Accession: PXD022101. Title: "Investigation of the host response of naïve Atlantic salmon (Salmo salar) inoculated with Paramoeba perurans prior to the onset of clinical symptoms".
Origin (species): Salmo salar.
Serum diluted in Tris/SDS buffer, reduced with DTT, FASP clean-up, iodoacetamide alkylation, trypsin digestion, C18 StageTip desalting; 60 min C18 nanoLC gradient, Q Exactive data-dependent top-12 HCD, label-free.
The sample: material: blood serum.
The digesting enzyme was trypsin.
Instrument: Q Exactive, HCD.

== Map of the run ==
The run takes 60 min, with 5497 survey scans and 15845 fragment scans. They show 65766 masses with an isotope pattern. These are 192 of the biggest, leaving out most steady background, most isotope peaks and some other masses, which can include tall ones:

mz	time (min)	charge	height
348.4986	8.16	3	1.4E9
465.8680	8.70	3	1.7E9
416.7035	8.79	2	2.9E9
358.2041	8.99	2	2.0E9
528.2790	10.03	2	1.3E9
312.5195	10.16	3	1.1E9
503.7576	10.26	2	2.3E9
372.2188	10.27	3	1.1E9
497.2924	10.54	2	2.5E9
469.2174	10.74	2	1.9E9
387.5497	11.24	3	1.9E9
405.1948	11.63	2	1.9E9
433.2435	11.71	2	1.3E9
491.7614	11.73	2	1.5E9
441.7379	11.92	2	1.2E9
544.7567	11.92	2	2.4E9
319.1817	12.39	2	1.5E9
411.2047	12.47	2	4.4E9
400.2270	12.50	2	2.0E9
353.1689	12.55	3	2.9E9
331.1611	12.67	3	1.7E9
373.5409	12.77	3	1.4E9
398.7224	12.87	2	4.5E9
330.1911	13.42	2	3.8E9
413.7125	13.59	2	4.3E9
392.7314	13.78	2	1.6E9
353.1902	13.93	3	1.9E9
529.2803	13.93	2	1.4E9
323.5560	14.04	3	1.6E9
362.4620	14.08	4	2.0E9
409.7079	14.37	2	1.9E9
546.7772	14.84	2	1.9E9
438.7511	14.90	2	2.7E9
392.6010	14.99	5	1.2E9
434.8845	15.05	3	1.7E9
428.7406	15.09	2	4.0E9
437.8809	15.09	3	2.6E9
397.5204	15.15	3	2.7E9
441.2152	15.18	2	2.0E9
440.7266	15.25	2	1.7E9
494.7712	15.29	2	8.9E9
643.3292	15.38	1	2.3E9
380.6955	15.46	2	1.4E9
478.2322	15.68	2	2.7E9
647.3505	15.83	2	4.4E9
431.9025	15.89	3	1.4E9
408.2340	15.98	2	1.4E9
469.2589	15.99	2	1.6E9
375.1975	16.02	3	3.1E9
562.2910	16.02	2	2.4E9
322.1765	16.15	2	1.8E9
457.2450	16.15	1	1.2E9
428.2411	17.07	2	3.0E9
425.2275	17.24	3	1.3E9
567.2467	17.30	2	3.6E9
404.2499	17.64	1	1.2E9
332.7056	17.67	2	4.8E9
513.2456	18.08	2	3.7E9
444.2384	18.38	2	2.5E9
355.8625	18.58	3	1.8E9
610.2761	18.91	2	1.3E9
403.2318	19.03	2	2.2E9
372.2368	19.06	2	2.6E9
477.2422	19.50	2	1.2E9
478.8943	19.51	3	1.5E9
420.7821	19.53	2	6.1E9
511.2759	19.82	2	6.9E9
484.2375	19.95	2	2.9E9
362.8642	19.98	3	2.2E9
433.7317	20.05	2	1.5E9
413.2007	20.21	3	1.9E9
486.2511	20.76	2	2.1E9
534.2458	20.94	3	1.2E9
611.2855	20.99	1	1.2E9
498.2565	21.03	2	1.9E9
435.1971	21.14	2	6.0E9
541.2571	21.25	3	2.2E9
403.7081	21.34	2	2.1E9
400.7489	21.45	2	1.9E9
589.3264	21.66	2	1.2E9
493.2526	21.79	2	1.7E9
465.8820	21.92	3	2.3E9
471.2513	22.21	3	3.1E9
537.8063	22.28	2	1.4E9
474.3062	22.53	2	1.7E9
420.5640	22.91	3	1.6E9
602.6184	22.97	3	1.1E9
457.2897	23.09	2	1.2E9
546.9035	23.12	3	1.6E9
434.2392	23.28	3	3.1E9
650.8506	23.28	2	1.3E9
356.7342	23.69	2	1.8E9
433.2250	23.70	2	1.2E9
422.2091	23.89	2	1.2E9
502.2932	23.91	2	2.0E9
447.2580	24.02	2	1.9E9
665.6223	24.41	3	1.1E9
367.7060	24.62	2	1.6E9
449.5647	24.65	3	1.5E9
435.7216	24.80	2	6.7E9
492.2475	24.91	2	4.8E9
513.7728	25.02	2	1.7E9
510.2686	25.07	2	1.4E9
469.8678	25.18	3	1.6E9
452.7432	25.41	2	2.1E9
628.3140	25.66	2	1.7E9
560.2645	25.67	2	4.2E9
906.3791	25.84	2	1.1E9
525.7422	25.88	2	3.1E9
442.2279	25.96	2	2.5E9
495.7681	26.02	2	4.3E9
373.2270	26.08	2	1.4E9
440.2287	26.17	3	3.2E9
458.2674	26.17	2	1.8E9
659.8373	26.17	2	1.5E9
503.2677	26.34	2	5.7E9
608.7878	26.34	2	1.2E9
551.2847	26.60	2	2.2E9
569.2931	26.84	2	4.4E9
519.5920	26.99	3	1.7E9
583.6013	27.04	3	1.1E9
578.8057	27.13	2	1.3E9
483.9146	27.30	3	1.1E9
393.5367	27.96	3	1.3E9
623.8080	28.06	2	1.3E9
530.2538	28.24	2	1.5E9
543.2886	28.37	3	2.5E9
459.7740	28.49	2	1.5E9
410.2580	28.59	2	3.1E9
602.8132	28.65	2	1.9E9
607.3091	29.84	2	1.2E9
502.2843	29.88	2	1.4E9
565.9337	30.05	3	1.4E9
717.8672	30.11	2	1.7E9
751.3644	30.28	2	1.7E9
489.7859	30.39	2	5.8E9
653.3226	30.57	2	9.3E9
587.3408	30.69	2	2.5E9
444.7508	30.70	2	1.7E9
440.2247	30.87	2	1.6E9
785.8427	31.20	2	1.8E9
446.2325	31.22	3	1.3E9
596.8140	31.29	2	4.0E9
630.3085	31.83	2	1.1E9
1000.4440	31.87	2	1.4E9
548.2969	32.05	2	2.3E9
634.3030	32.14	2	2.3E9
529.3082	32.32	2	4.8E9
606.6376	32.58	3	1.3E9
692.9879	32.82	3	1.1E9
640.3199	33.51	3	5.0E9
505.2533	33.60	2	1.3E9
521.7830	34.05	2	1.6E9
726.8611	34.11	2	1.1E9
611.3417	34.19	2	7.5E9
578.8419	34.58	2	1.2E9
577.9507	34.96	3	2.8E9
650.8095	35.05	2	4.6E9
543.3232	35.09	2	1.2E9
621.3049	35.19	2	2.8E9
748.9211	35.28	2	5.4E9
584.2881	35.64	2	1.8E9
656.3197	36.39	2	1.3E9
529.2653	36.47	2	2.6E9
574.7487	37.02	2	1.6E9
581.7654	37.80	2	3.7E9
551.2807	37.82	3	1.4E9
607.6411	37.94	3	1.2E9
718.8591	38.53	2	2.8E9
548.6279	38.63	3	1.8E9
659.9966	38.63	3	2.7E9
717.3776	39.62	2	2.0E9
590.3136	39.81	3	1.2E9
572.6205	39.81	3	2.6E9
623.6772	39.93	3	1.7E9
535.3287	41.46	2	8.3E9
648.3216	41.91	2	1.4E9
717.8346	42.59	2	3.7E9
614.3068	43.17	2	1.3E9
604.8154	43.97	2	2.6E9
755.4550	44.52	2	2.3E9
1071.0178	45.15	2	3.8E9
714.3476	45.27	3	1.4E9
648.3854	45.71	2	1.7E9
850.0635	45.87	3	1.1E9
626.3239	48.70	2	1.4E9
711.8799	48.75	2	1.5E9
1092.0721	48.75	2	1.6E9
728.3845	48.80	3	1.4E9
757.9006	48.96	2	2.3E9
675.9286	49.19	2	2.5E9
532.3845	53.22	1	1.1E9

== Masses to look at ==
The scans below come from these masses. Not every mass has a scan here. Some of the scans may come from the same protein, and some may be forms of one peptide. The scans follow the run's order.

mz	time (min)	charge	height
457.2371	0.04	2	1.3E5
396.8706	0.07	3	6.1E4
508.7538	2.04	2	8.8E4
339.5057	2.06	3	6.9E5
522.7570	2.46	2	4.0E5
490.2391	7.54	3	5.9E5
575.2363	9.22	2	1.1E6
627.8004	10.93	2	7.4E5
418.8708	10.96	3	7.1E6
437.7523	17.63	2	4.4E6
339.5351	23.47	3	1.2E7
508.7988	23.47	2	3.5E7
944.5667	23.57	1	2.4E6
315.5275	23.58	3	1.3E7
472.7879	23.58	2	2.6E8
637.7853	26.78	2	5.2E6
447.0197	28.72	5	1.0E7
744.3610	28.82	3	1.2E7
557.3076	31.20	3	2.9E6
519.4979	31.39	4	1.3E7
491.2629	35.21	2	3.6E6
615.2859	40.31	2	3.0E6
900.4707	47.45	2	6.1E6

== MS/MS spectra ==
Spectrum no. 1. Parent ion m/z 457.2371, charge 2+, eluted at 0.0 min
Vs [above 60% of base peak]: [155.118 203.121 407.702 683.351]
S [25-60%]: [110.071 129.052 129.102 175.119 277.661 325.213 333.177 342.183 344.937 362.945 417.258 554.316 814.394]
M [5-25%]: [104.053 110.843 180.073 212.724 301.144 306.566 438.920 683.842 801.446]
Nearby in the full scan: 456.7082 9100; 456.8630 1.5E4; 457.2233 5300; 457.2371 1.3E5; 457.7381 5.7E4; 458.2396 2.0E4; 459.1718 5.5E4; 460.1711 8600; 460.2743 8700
Peptide: VMEHNKR [98%]
Matched peaks: {"a2+": 203.12, "y5+": 683.35, "y6++": 407.70, "y1+": 175.12, "y4+": 554.32, "y5++": 342.18, "y5-H2O++": 333.18, "y4++": 277.66, "immonium H": 110.07, "y6+": 814.39, "y3+": 417.26, "immonium M": 104.05}

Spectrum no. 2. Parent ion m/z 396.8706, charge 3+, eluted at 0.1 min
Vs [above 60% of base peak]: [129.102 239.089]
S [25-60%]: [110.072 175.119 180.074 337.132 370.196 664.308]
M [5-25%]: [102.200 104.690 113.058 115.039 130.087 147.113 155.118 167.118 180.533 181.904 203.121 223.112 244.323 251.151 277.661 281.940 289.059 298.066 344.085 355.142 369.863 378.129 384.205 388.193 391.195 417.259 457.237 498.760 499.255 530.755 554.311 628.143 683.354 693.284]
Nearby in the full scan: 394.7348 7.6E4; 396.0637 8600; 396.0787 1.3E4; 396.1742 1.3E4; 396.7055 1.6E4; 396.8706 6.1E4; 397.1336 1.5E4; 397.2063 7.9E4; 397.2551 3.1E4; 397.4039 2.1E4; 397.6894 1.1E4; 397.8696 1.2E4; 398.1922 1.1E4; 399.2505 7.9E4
Compared with scan 1, the neutral mass is about 275.13 Da heavier. Recurring here: that scan's y1+, y3+, y4+, y4++ and y5+.
Peptide: KM[+15.9949]VMEHNKR [85%]; KMVM[+15.9949]EHNKR [15%]
Localization is not certain.
Matched peaks under the best match: {"y1+": 175.12, "immonium H": 110.07, "y3+": 417.26, "y8++": 530.76, "y4++": 277.66, "prec-NH3+++": 391.20, "y4+": 554.31, "y7++": 457.24, "y5+": 683.35}

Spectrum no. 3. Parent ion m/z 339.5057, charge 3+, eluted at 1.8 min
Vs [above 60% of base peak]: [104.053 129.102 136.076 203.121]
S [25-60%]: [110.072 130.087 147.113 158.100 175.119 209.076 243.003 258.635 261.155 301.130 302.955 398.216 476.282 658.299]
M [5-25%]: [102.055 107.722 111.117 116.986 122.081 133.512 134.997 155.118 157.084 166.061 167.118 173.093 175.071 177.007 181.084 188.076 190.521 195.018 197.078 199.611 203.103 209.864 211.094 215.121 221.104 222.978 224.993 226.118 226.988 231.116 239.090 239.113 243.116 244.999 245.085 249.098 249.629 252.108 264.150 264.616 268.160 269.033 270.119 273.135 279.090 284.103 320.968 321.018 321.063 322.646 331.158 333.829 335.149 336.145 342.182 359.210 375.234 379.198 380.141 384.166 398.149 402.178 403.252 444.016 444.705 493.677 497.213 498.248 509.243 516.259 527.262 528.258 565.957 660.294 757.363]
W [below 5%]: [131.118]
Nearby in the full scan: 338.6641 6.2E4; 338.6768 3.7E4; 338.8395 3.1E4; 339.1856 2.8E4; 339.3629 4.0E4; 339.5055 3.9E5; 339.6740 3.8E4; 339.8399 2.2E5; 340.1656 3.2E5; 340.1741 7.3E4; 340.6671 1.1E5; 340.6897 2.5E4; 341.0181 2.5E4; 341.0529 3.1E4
Peptide: KMVMEHNK [99%]
Matched peaks: {"y1-H2O+": 129.10, "immonium M": 104.05, "immonium H": 110.07, "y5+": 658.30, "y1+": 147.11, "y1-NH3+": 130.09, "y2+": 261.16, "y3+": 398.22, "b2-NH3+": 243.12, "prec-NH3+++": 333.83, "immonium E": 102.06, "b3-NH3+": 342.18, "y7++": 444.71, "int MEH": 398.15, "y4-H2O+": 509.24, "b3+": 359.21, "y3++": 199.61, "y6+": 757.36, "y4+": 527.26, "int MEH-H2O": 380.14}

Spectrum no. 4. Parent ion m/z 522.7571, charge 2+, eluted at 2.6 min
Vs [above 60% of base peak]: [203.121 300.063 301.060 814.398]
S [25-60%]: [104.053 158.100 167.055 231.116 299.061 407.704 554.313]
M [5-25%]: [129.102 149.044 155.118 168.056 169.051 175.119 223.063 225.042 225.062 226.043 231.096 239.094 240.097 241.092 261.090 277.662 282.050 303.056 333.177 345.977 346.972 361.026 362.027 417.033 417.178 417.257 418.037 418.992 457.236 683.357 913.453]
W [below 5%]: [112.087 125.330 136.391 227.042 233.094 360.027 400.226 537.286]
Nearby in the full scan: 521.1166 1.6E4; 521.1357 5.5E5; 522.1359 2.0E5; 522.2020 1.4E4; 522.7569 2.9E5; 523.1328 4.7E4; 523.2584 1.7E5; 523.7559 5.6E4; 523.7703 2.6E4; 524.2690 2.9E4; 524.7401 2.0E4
Relative to scan 1, the neutral mass is about 131.04 Da heavier. Shared peaks include scan 1's y1+, y3+, y4+, y4++, y5+, y6+ and y6++.
Peptide: MVMEHNKR [99%]
Matched peaks: {"a2+": 203.12, "y6+": 814.40, "immonium M": 104.05, "b2+": 231.12, "y6++": 407.70, "y4+": 554.31, "y1+": 175.12, "y4++": 277.66, "y5+": 683.36, "y7++": 457.24, "y3+": 417.26, "int ME": 261.09, "y5-H2O++": 333.18, "int ME-CO": 233.09, "y4-NH3+": 537.29, "y3-NH3+": 400.23, "immonium R-NH3": 112.09}

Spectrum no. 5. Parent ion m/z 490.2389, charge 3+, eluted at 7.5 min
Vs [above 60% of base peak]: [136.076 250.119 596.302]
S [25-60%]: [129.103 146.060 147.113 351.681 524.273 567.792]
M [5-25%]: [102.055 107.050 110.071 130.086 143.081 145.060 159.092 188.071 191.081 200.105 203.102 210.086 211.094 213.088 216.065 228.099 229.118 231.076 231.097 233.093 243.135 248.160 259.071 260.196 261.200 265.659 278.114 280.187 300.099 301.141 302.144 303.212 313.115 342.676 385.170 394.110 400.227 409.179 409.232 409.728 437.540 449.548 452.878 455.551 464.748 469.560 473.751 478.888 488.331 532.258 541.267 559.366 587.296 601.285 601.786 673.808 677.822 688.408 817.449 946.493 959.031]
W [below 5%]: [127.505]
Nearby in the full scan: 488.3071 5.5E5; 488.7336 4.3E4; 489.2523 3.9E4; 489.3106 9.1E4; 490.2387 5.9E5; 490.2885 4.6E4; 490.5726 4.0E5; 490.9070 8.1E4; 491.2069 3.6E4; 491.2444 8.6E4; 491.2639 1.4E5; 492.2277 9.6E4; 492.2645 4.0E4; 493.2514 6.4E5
Peptide: NYGSTEEEAK[+57.0215]RK [90%]
Matched peaks: {"a2+": 250.12, "immonium Y": 136.08, "y10++": 596.30, "y1-H2O+": 129.10, "y1+": 147.11, "y8++": 524.27, "y9++": 567.79, "y6+": 817.45, "y5+": 688.41, "y4+": 559.37, "y10-H2O++": 587.30, "y1-NH3+": 130.09, "immonium E": 102.06, "y7+": 946.49, "y6++": 409.23, "y7-H2O++": 464.75, "y6-H2O++": 400.23, "y7++": 473.75, "b2+": 278.11, "int TE": 231.10, "y4++": 280.19, "y3+": 488.33, "int TE-H2O": 213.09, "y2+": 303.21, "int GS": 145.06, "int TE-CO": 203.10}

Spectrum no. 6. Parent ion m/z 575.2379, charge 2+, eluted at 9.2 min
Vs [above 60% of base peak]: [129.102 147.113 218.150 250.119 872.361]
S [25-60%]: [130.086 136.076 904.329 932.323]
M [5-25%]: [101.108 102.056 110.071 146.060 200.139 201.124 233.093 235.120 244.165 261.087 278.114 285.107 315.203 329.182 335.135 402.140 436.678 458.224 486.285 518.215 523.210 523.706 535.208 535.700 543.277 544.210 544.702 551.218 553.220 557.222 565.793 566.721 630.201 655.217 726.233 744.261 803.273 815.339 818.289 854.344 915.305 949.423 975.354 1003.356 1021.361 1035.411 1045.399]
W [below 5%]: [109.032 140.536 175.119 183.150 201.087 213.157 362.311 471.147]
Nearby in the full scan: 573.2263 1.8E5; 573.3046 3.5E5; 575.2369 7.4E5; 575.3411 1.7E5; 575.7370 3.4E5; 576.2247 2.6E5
Relative to scan 5, the neutral mass is about 319.23 Da lighter. Recurring here: that scan's b2+ and y1+. Shifted by that mass, divided by the ion's charge: scan 5's y10++ to 436.68 (y8++ here).
Peptide: NYGSTEEEAK with a sodium ion in place of a proton (+21.982 Da) (unlocalised) [90%]
Matched peaks: {"a2+": 250.12, "y1-H2O+": 129.10, "y1+": 147.11, "y2+": 218.15, "y8+": 872.36, "immonium Y": 136.08, "y1-NH3+": 130.09, "b8+": 932.32, "a8+": 904.33, "b2+": 278.11, "y3-H2O+": 329.18, "b7+": 803.27, "y8-H2O+": 854.34, "prec-NH3++": 566.72, "y2-H2O+": 200.14, "y7+": 815.34, "b9+": 1003.36, "b2-NH3+": 261.09, "y4-H2O+": 458.22, "y9++": 518.22, "y9+": 1035.41, "y2-NH3+": 201.12, "immonium E": 102.06, "b5+": 523.21, "b8-NH3+": 915.31, "y8++": 436.68, "b3+": 335.14, "immonium K": 101.11, "int EA": 201.09}

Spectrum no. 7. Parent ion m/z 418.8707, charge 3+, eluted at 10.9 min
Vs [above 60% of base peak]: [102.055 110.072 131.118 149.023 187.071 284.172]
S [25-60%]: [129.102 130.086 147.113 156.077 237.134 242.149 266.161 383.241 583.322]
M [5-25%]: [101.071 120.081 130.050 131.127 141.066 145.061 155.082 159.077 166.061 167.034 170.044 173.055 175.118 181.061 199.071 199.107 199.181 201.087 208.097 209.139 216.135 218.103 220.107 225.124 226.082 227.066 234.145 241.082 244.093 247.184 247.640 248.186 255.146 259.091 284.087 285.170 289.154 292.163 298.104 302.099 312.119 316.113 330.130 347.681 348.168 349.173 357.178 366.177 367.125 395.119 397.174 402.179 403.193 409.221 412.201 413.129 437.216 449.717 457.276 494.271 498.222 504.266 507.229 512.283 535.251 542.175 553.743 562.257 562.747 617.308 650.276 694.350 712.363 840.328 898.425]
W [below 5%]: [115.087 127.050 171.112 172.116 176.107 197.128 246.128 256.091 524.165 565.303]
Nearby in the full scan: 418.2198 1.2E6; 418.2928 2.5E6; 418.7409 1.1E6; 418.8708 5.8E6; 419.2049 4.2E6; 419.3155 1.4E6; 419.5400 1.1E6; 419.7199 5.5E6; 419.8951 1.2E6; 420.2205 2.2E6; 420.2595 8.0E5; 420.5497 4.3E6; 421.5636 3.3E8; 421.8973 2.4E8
Peptide: LQDGEEAEVHK [99%]
Matched peaks: {"immonium H": 110.07, "immonium E": 102.06, "y2+": 284.17, "y5+": 583.32, "y1+": 147.11, "y2-H2O+": 266.16, "y1-H2O+": 129.10, "b2+": 242.15, "y3+": 383.24, "y1-NH3+": 130.09, "y6-H2O++": 347.68, "y6+": 712.36, "y4+": 512.28, "y10-NH3++": 562.75, "b2-NH3+": 225.12, "int DGE": 302.10, "y10-H2O++": 562.26, "y6-H2O+": 694.35, "int DGE-H2O": 284.09, "y8++": 449.72, "y4-H2O+": 494.27, "immonium Q": 101.07, "y4-H2O++": 247.64, "int EVH": 366.18, "y8+": 898.43, "y9++": 507.23, "int AEVH": 437.22, "y7-H2O++": 412.20, "y9-H2O++": 498.22, "int GEE": 316.11, "int GEE-H2O": 298.10, "y6-NH3++": 348.17, "y5++": 292.16, "b3+": 357.18, "int EEA-H2O": 312.12, "b4-NH3+": 397.17, "int EEA": 330.13, "y5-H2O+": 565.30}

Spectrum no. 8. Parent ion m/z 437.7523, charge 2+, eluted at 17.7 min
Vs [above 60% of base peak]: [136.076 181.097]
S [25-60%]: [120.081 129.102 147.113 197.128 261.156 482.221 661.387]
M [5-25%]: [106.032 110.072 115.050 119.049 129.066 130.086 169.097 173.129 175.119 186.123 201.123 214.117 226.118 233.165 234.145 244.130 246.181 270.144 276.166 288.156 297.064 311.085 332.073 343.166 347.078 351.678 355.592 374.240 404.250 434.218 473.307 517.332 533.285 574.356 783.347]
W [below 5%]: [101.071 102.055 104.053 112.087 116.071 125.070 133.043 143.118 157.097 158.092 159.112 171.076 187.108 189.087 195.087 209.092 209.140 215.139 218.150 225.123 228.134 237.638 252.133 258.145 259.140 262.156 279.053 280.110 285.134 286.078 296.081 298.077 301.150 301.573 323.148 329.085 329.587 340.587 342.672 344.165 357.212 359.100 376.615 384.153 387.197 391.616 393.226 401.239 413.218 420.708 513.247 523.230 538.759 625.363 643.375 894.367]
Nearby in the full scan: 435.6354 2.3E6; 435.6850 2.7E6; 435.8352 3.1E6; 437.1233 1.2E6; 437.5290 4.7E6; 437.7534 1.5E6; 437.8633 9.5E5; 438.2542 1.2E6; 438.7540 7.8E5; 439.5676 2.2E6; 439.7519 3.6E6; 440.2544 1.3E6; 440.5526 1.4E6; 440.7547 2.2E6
Peptide: GGVSTVLNK [99%]
Matched peaks: {"y1-H2O+": 129.10, "y6+": 661.39, "y2+": 261.16, "y1+": 147.11, "y1-NH3+": 130.09, "y3+": 374.24, "y5+": 574.36, "b3+": 214.12, "y4+": 473.31, "y2-NH3+": 244.13, "b2+": 115.05, "a3+": 186.12, "y6-H2O+": 643.38, "y3-NH3+": 357.21, "b4+": 301.15}

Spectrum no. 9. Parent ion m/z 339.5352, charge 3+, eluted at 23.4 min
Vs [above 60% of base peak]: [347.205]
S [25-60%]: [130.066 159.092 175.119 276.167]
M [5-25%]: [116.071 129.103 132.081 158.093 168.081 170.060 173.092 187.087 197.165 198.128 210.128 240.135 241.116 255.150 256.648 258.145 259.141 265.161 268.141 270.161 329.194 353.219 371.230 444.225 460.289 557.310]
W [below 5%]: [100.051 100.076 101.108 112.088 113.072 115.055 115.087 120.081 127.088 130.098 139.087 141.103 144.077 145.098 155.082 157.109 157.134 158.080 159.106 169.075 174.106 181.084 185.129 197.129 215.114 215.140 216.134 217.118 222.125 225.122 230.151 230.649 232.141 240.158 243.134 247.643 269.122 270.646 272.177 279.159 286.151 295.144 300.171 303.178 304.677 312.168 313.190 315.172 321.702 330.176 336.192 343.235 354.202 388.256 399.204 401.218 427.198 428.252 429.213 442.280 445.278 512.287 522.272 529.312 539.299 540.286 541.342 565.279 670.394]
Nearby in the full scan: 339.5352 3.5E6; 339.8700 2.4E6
Peptide: KEIWLATR [99%]
Matched peaks: {"y3+": 347.21, "y1+": 175.12, "immonium W": 159.09, "y2+": 276.17, "y4+": 460.29, "y1-NH3+": 158.09, "b2+": 258.15, "b3+": 371.23, "b2-H2O+": 240.14, "b4+": 557.31, "y2-NH3+": 259.14, "y3-H2O+": 329.19, "int AT": 173.09, "b3-H2O+": 353.22, "b2-NH3+": 241.12, "int IW-CO": 272.18, "int AT-CO": 145.10, "int EI-CO": 215.14, "y3-NH3+": 330.18, "a4+": 529.31, "int IW": 300.17, "b3-NH3+": 354.20, "immonium R-NH3": 112.09, "b4-NH3+": 540.29, "b4-H2O+": 539.30, "a1+": 101.11, "y3++": 174.11, "y4-H2O+": 442.28, "int LA-CO": 157.13, "y1-H2O+": 157.11, "b4++": 279.16, "b5+": 670.39, "int EI": 243.13, "a3+": 343.24, "a2+": 230.15, "int AT-H2O": 155.08, "int EIW": 429.21, "int LA": 185.13, "y5-NH3++": 315.17, "y4++": 230.65, "int EI-H2O": 225.12, "b4-NH3++": 270.65}

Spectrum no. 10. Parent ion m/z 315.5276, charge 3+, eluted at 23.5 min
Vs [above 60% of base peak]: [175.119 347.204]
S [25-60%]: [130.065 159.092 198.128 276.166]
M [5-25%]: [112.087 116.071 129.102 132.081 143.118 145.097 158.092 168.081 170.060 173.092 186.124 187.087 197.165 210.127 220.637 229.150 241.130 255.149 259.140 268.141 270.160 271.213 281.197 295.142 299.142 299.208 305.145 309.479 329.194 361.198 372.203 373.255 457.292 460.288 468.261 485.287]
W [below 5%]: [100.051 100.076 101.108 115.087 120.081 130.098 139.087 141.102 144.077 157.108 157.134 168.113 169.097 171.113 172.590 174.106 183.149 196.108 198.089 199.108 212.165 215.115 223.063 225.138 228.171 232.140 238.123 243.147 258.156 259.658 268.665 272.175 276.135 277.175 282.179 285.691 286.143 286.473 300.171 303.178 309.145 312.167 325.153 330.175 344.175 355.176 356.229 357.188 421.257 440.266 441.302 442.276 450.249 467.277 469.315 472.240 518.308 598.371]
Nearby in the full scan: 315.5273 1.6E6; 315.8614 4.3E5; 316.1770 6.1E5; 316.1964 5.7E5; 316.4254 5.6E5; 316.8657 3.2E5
Peptide: KGIWLATR [99%]
Matched peaks: {"y3+": 347.20, "y1+": 175.12, "immonium W": 159.09, "y2+": 276.17, "b4+": 485.29, "y4+": 460.29, "y1-NH3+": 158.09, "y3-H2O+": 329.19, "b3+": 299.21, "y2-NH3+": 259.14, "a4+": 457.29, "b3-H2O+": 281.20, "int AT": 173.09, "int GI-CO": 143.12, "b2+": 186.12, "immonium R-NH3": 112.09, "b4-NH3+": 468.26, "a3+": 271.21, "int AT-CO": 145.10, "b2-NH3+": 169.10, "y3-NH3+": 330.18, "b3-NH3+": 282.18, "int GI": 171.11, "b3-H2O++": 141.10, "b5+": 598.37, "a1+": 101.11, "b2-H2O+": 168.11, "int IW-CO": 272.18, "b4-H2O+": 467.28, "b4++": 243.15, "y3++": 174.11, "y1-H2O+": 157.11, "int IW": 300.17, "y4-H2O+": 442.28, "y2-H2O+": 258.16}

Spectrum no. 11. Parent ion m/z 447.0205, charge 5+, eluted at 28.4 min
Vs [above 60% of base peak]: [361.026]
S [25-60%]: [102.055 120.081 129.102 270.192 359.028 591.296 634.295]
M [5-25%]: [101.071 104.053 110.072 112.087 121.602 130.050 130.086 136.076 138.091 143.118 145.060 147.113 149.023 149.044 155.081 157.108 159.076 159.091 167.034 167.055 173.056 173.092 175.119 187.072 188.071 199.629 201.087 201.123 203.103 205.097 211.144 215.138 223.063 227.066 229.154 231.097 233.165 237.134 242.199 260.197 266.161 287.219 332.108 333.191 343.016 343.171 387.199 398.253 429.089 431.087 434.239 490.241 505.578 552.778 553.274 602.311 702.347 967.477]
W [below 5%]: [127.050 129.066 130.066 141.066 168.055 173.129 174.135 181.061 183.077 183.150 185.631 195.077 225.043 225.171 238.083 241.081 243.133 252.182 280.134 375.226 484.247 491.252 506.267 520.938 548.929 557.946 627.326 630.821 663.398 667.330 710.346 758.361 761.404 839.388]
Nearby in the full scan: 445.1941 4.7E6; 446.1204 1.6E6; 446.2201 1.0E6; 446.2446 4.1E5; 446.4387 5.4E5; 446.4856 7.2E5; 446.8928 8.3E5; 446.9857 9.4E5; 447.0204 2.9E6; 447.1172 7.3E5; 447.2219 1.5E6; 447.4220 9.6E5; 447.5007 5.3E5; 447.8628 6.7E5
Peptide: RLQDGEEAEVHKEFETWK [99%]
Matched peaks: {"b2+": 270.19, "y1-H2O+": 129.10, "immonium F": 120.08, "immonium E": 102.06, "y1+": 147.11, "immonium H": 110.07, "y1-NH3+": 130.09, "immonium W": 159.09, "a2+": 242.20, "b5-NH3+": 553.27, "immonium Q": 101.07, "y8++": 552.78, "b3+": 398.25, "immonium R-NH3": 112.09, "b3++": 199.63, "y9++": 602.31, "y11++": 702.35, "y3+": 434.24, "y2+": 333.19, "y7+": 967.48, "y6+": 839.39, "y5+": 710.35, "y7++": 484.25, "y12-NH3++": 758.36, "b2-H2O+": 252.18}

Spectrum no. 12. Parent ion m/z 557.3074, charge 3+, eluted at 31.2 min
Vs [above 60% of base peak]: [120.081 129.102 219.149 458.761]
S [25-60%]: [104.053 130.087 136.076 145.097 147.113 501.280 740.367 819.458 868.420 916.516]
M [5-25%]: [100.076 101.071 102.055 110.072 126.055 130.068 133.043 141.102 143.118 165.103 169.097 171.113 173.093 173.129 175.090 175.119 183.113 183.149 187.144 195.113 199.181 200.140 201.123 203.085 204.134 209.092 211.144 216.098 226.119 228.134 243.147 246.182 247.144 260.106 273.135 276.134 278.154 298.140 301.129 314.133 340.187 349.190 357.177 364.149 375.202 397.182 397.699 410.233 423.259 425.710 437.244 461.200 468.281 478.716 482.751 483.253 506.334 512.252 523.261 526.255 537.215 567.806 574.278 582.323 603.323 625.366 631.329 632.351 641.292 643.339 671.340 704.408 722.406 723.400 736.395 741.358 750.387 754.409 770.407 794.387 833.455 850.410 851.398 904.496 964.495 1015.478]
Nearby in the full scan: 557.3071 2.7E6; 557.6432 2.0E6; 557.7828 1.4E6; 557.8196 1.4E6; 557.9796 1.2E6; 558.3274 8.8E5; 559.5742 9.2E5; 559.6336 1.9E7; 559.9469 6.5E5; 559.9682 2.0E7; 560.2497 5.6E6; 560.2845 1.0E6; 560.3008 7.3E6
Peptide: ATNKPLEPPSEFIVK [99%]
Matched peaks: {"immonium F": 120.08, "y8++": 458.76, "y1-H2O+": 129.10, "y1+": 147.11, "y7+": 819.46, "a2+": 145.10, "y1-NH3+": 130.09, "y8+": 916.52, "int PLE": 340.19, "b2+": 173.09, "b7+": 754.41, "int PPSEFI": 671.34, "y7++": 410.23, "immonium E": 102.06, "y6+": 722.41, "int PSEF": 461.20, "y2+": 246.18, "int SEF": 364.15, "b11-NH3++": 574.28, "int PSE": 314.13, "b8-H2O+": 833.46, "int KPLE": 468.28, "b7-H2O+": 736.40, "y4+": 506.33, "b6+": 625.37}

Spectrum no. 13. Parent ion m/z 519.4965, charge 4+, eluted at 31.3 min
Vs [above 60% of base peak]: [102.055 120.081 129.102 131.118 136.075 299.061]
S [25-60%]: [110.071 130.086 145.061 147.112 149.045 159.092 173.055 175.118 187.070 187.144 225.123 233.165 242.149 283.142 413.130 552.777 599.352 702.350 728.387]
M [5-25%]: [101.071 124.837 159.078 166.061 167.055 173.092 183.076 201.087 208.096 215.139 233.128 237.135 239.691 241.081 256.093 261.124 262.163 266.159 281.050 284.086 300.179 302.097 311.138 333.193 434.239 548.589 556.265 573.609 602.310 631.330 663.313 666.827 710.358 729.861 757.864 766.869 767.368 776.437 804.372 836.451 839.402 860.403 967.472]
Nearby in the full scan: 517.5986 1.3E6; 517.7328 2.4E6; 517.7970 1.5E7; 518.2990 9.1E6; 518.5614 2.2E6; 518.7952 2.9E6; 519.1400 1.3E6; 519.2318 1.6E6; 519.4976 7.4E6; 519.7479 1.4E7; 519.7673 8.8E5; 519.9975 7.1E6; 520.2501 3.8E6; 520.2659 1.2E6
Compared with scan 11, this peptide measures about 156.11 Da lighter. Shared peaks include that scan's y2+, y3+, y5+, y6+, y7+, y8++, y9++ and y11++. Shifted by that mass: that scan's b3+ to 242.15 (b2+ here).
Peptide: LQDGEEAEVHKEFETWK [99%]
Matched peaks: {"immonium F": 120.08, "immonium E": 102.06, "y1-H2O+": 129.10, "immonium H": 110.07, "y1+": 147.11, "b2+": 242.15, "y8++": 552.78, "y11++": 702.35, "immonium W": 159.09, "y1-NH3+": 130.09, "b2-NH3+": 225.12, "y12-H2O++": 757.86, "y6+": 839.40, "immonium Q": 101.07, "int DGE-H2O": 284.09, "y7+": 967.47, "y2+": 333.19, "y12++ iso1": 767.37, "y9++": 602.31, "y10++": 666.83, "y12++": 766.87, "y5+": 710.36, "int DGE": 302.10, "y14+++": 573.61, "y3+": 434.24}

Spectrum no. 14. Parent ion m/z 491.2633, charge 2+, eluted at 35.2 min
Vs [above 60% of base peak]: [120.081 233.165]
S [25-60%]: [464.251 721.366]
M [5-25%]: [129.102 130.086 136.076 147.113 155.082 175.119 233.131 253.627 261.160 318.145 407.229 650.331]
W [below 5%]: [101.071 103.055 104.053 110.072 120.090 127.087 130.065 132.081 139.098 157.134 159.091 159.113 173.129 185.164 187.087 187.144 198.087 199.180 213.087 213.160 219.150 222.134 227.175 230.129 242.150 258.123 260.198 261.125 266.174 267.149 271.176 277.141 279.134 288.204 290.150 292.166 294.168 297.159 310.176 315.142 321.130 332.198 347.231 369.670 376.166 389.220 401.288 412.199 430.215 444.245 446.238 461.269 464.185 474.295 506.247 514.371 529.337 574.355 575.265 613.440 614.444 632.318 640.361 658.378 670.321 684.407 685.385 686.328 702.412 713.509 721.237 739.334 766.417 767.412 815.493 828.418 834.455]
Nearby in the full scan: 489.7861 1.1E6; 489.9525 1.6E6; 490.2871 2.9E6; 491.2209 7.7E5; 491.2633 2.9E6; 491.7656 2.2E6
Peptide: FIAWGPYK [99%]
Matched peaks: {"immonium F": 120.08, "a2+": 233.17, "y6+": 721.37, "y4+": 464.25, "y3+": 407.23, "b2+": 261.16, "immonium Y": 136.08, "y5+": 650.33, "y1+": 147.11, "int GP": 155.08, "y1-H2O+": 129.10, "int GPY": 318.15, "y1-NH3+": 130.09, "int PY": 261.13, "y7+": 834.46, "immonium W": 159.09, "int GP-CO": 127.09, "y2+": 310.18, "int AWGP": 412.20, "y3-H2O+": 389.22, "y4-H2O+": 446.24, "y2-H2O+": 292.17, "b3+": 332.20, "int AW-CO": 230.13, "int AW": 258.12}

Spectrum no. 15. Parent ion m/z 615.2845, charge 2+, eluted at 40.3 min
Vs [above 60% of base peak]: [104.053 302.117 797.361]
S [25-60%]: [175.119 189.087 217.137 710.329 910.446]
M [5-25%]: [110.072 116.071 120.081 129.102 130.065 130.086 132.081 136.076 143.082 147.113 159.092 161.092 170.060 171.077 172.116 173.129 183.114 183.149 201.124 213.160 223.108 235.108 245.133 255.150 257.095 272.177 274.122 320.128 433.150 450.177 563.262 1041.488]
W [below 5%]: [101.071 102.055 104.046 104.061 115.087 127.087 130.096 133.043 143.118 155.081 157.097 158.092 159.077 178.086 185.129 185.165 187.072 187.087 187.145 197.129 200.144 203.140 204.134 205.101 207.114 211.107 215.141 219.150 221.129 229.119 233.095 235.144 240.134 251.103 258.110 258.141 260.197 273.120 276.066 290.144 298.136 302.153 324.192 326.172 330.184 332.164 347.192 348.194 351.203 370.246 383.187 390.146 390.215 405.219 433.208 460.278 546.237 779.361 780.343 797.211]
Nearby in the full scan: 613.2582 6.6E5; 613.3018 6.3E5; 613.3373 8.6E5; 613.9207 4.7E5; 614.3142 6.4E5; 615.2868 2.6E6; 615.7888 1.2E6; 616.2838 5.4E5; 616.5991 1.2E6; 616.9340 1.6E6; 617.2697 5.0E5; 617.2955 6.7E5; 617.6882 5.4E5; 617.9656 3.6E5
Peptide: STMISFLC[+57.0215]DR [99%]
Matched peaks: {"y6+": 797.36, "immonium M": 104.05, "b3-H2O+": 302.12, "int MI-CO": 217.14, "y7+": 910.45, "y1+": 175.12, "y5+": 710.33, "b2+": 189.09, "int IS": 201.12, "immonium F": 120.08, "int IS-CO": 173.13, "y4+": 563.26, "b2-H2O+": 171.08, "a2+": 161.09, "y8+": 1041.49, "b3+": 320.13, "y3+": 450.18, "int IS-H2O": 183.11, "int MI": 245.13, "y3-NH3+": 433.15, "int SF": 235.11, "int LC[+57.0215]": 274.12, "int SF-CO": 207.11, "int ISF": 348.19, "immonium C(cam)": 133.04, "y1-NH3+": 158.09, "int TM": 233.10, "int C[+57.0215]D": 276.07, "y2+": 290.14, "int TM-CO": 205.10, "y6-NH3+": 780.34, "y2-NH3+": 273.12, "b4+": 433.21, "int MIS": 332.16, "y4-NH3+": 546.24, "a4+": 405.22, "int ISF-H2O": 330.18}

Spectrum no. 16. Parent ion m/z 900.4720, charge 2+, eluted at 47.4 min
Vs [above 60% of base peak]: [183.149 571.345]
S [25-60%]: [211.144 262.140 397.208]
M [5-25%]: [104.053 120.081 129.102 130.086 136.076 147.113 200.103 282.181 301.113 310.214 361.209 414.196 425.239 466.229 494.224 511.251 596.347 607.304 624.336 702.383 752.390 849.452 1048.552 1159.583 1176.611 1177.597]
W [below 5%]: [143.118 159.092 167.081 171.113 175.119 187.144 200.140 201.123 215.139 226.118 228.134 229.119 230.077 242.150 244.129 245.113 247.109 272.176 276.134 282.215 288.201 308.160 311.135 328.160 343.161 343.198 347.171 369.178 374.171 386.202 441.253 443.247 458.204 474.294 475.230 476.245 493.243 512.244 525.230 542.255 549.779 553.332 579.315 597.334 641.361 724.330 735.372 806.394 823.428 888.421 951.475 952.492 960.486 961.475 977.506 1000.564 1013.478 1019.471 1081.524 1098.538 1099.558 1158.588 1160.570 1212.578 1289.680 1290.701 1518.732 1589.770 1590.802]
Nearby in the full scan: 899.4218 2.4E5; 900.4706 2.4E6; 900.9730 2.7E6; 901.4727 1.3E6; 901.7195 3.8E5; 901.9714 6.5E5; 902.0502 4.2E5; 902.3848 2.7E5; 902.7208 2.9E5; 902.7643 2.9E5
Peptide: not identified

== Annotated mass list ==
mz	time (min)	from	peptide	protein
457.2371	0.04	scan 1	VMEHNKR	salarin
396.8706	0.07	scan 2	KM[+15.9949]VMEHNKR (site uncertain)	salarin
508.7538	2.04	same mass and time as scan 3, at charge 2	KMVMEHNK	salarin
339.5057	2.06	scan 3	KMVMEHNK	salarin
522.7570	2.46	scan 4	MVMEHNKR	salarin
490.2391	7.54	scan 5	NYGSTEEEAK[+57.0215]RK	salarin
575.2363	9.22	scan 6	NYGSTEEEAK and a sodium ion in place of a proton (+21.982 Da), position not fixed by the fragments	salarin
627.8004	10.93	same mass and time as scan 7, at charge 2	LQDGEEAEVHK	salarin
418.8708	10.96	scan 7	LQDGEEAEVHK	salarin
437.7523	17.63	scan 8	GGVSTVLNK	LIPO
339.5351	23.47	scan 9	KEIWLATR	salarin
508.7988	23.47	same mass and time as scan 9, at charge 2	KEIWLATR	salarin
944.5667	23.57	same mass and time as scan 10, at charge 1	KGIWLATR	salarin
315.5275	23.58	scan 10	KGIWLATR	salarin
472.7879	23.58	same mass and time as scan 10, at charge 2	KGIWLATR	salarin
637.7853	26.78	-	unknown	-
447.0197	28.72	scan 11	RLQDGEEAEVHKEFETWK	salarin
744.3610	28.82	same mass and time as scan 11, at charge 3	RLQDGEEAEVHKEFETWK	salarin
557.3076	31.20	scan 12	ATNKPLEPPSEFIVK	Cadherin-11 (A0A1S3KTK4)
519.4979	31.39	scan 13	LQDGEEAEVHKEFETWK	salarin
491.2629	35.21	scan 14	FIAWGPYK	Cadherin-11 (A0A1S3KTK4)
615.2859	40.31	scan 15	STMISFLC[+57.0215]DR	Cation-independent mannose-6-phosphate receptor isoform X1 (A0A1S3M9P5)
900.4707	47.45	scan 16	unknown	-

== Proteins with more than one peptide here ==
- Scans 1, 2, 3, 4, 5, 6, 7, 9, 10, 11 and 13: 11 peptides of Cystein proteinase inhibitor protein salarin (salarin, Q70SU8). These scans cover residues 134-141, 144-150, 207-225, 261-278 and 303-311 of its 342 residues.
- Scans 12 and 14: 2 peptides of Cadherin-11 (LOC106561988, A0A1S3KTK4). These scans cover residues 138-152 and 362-369 of its 796 residues.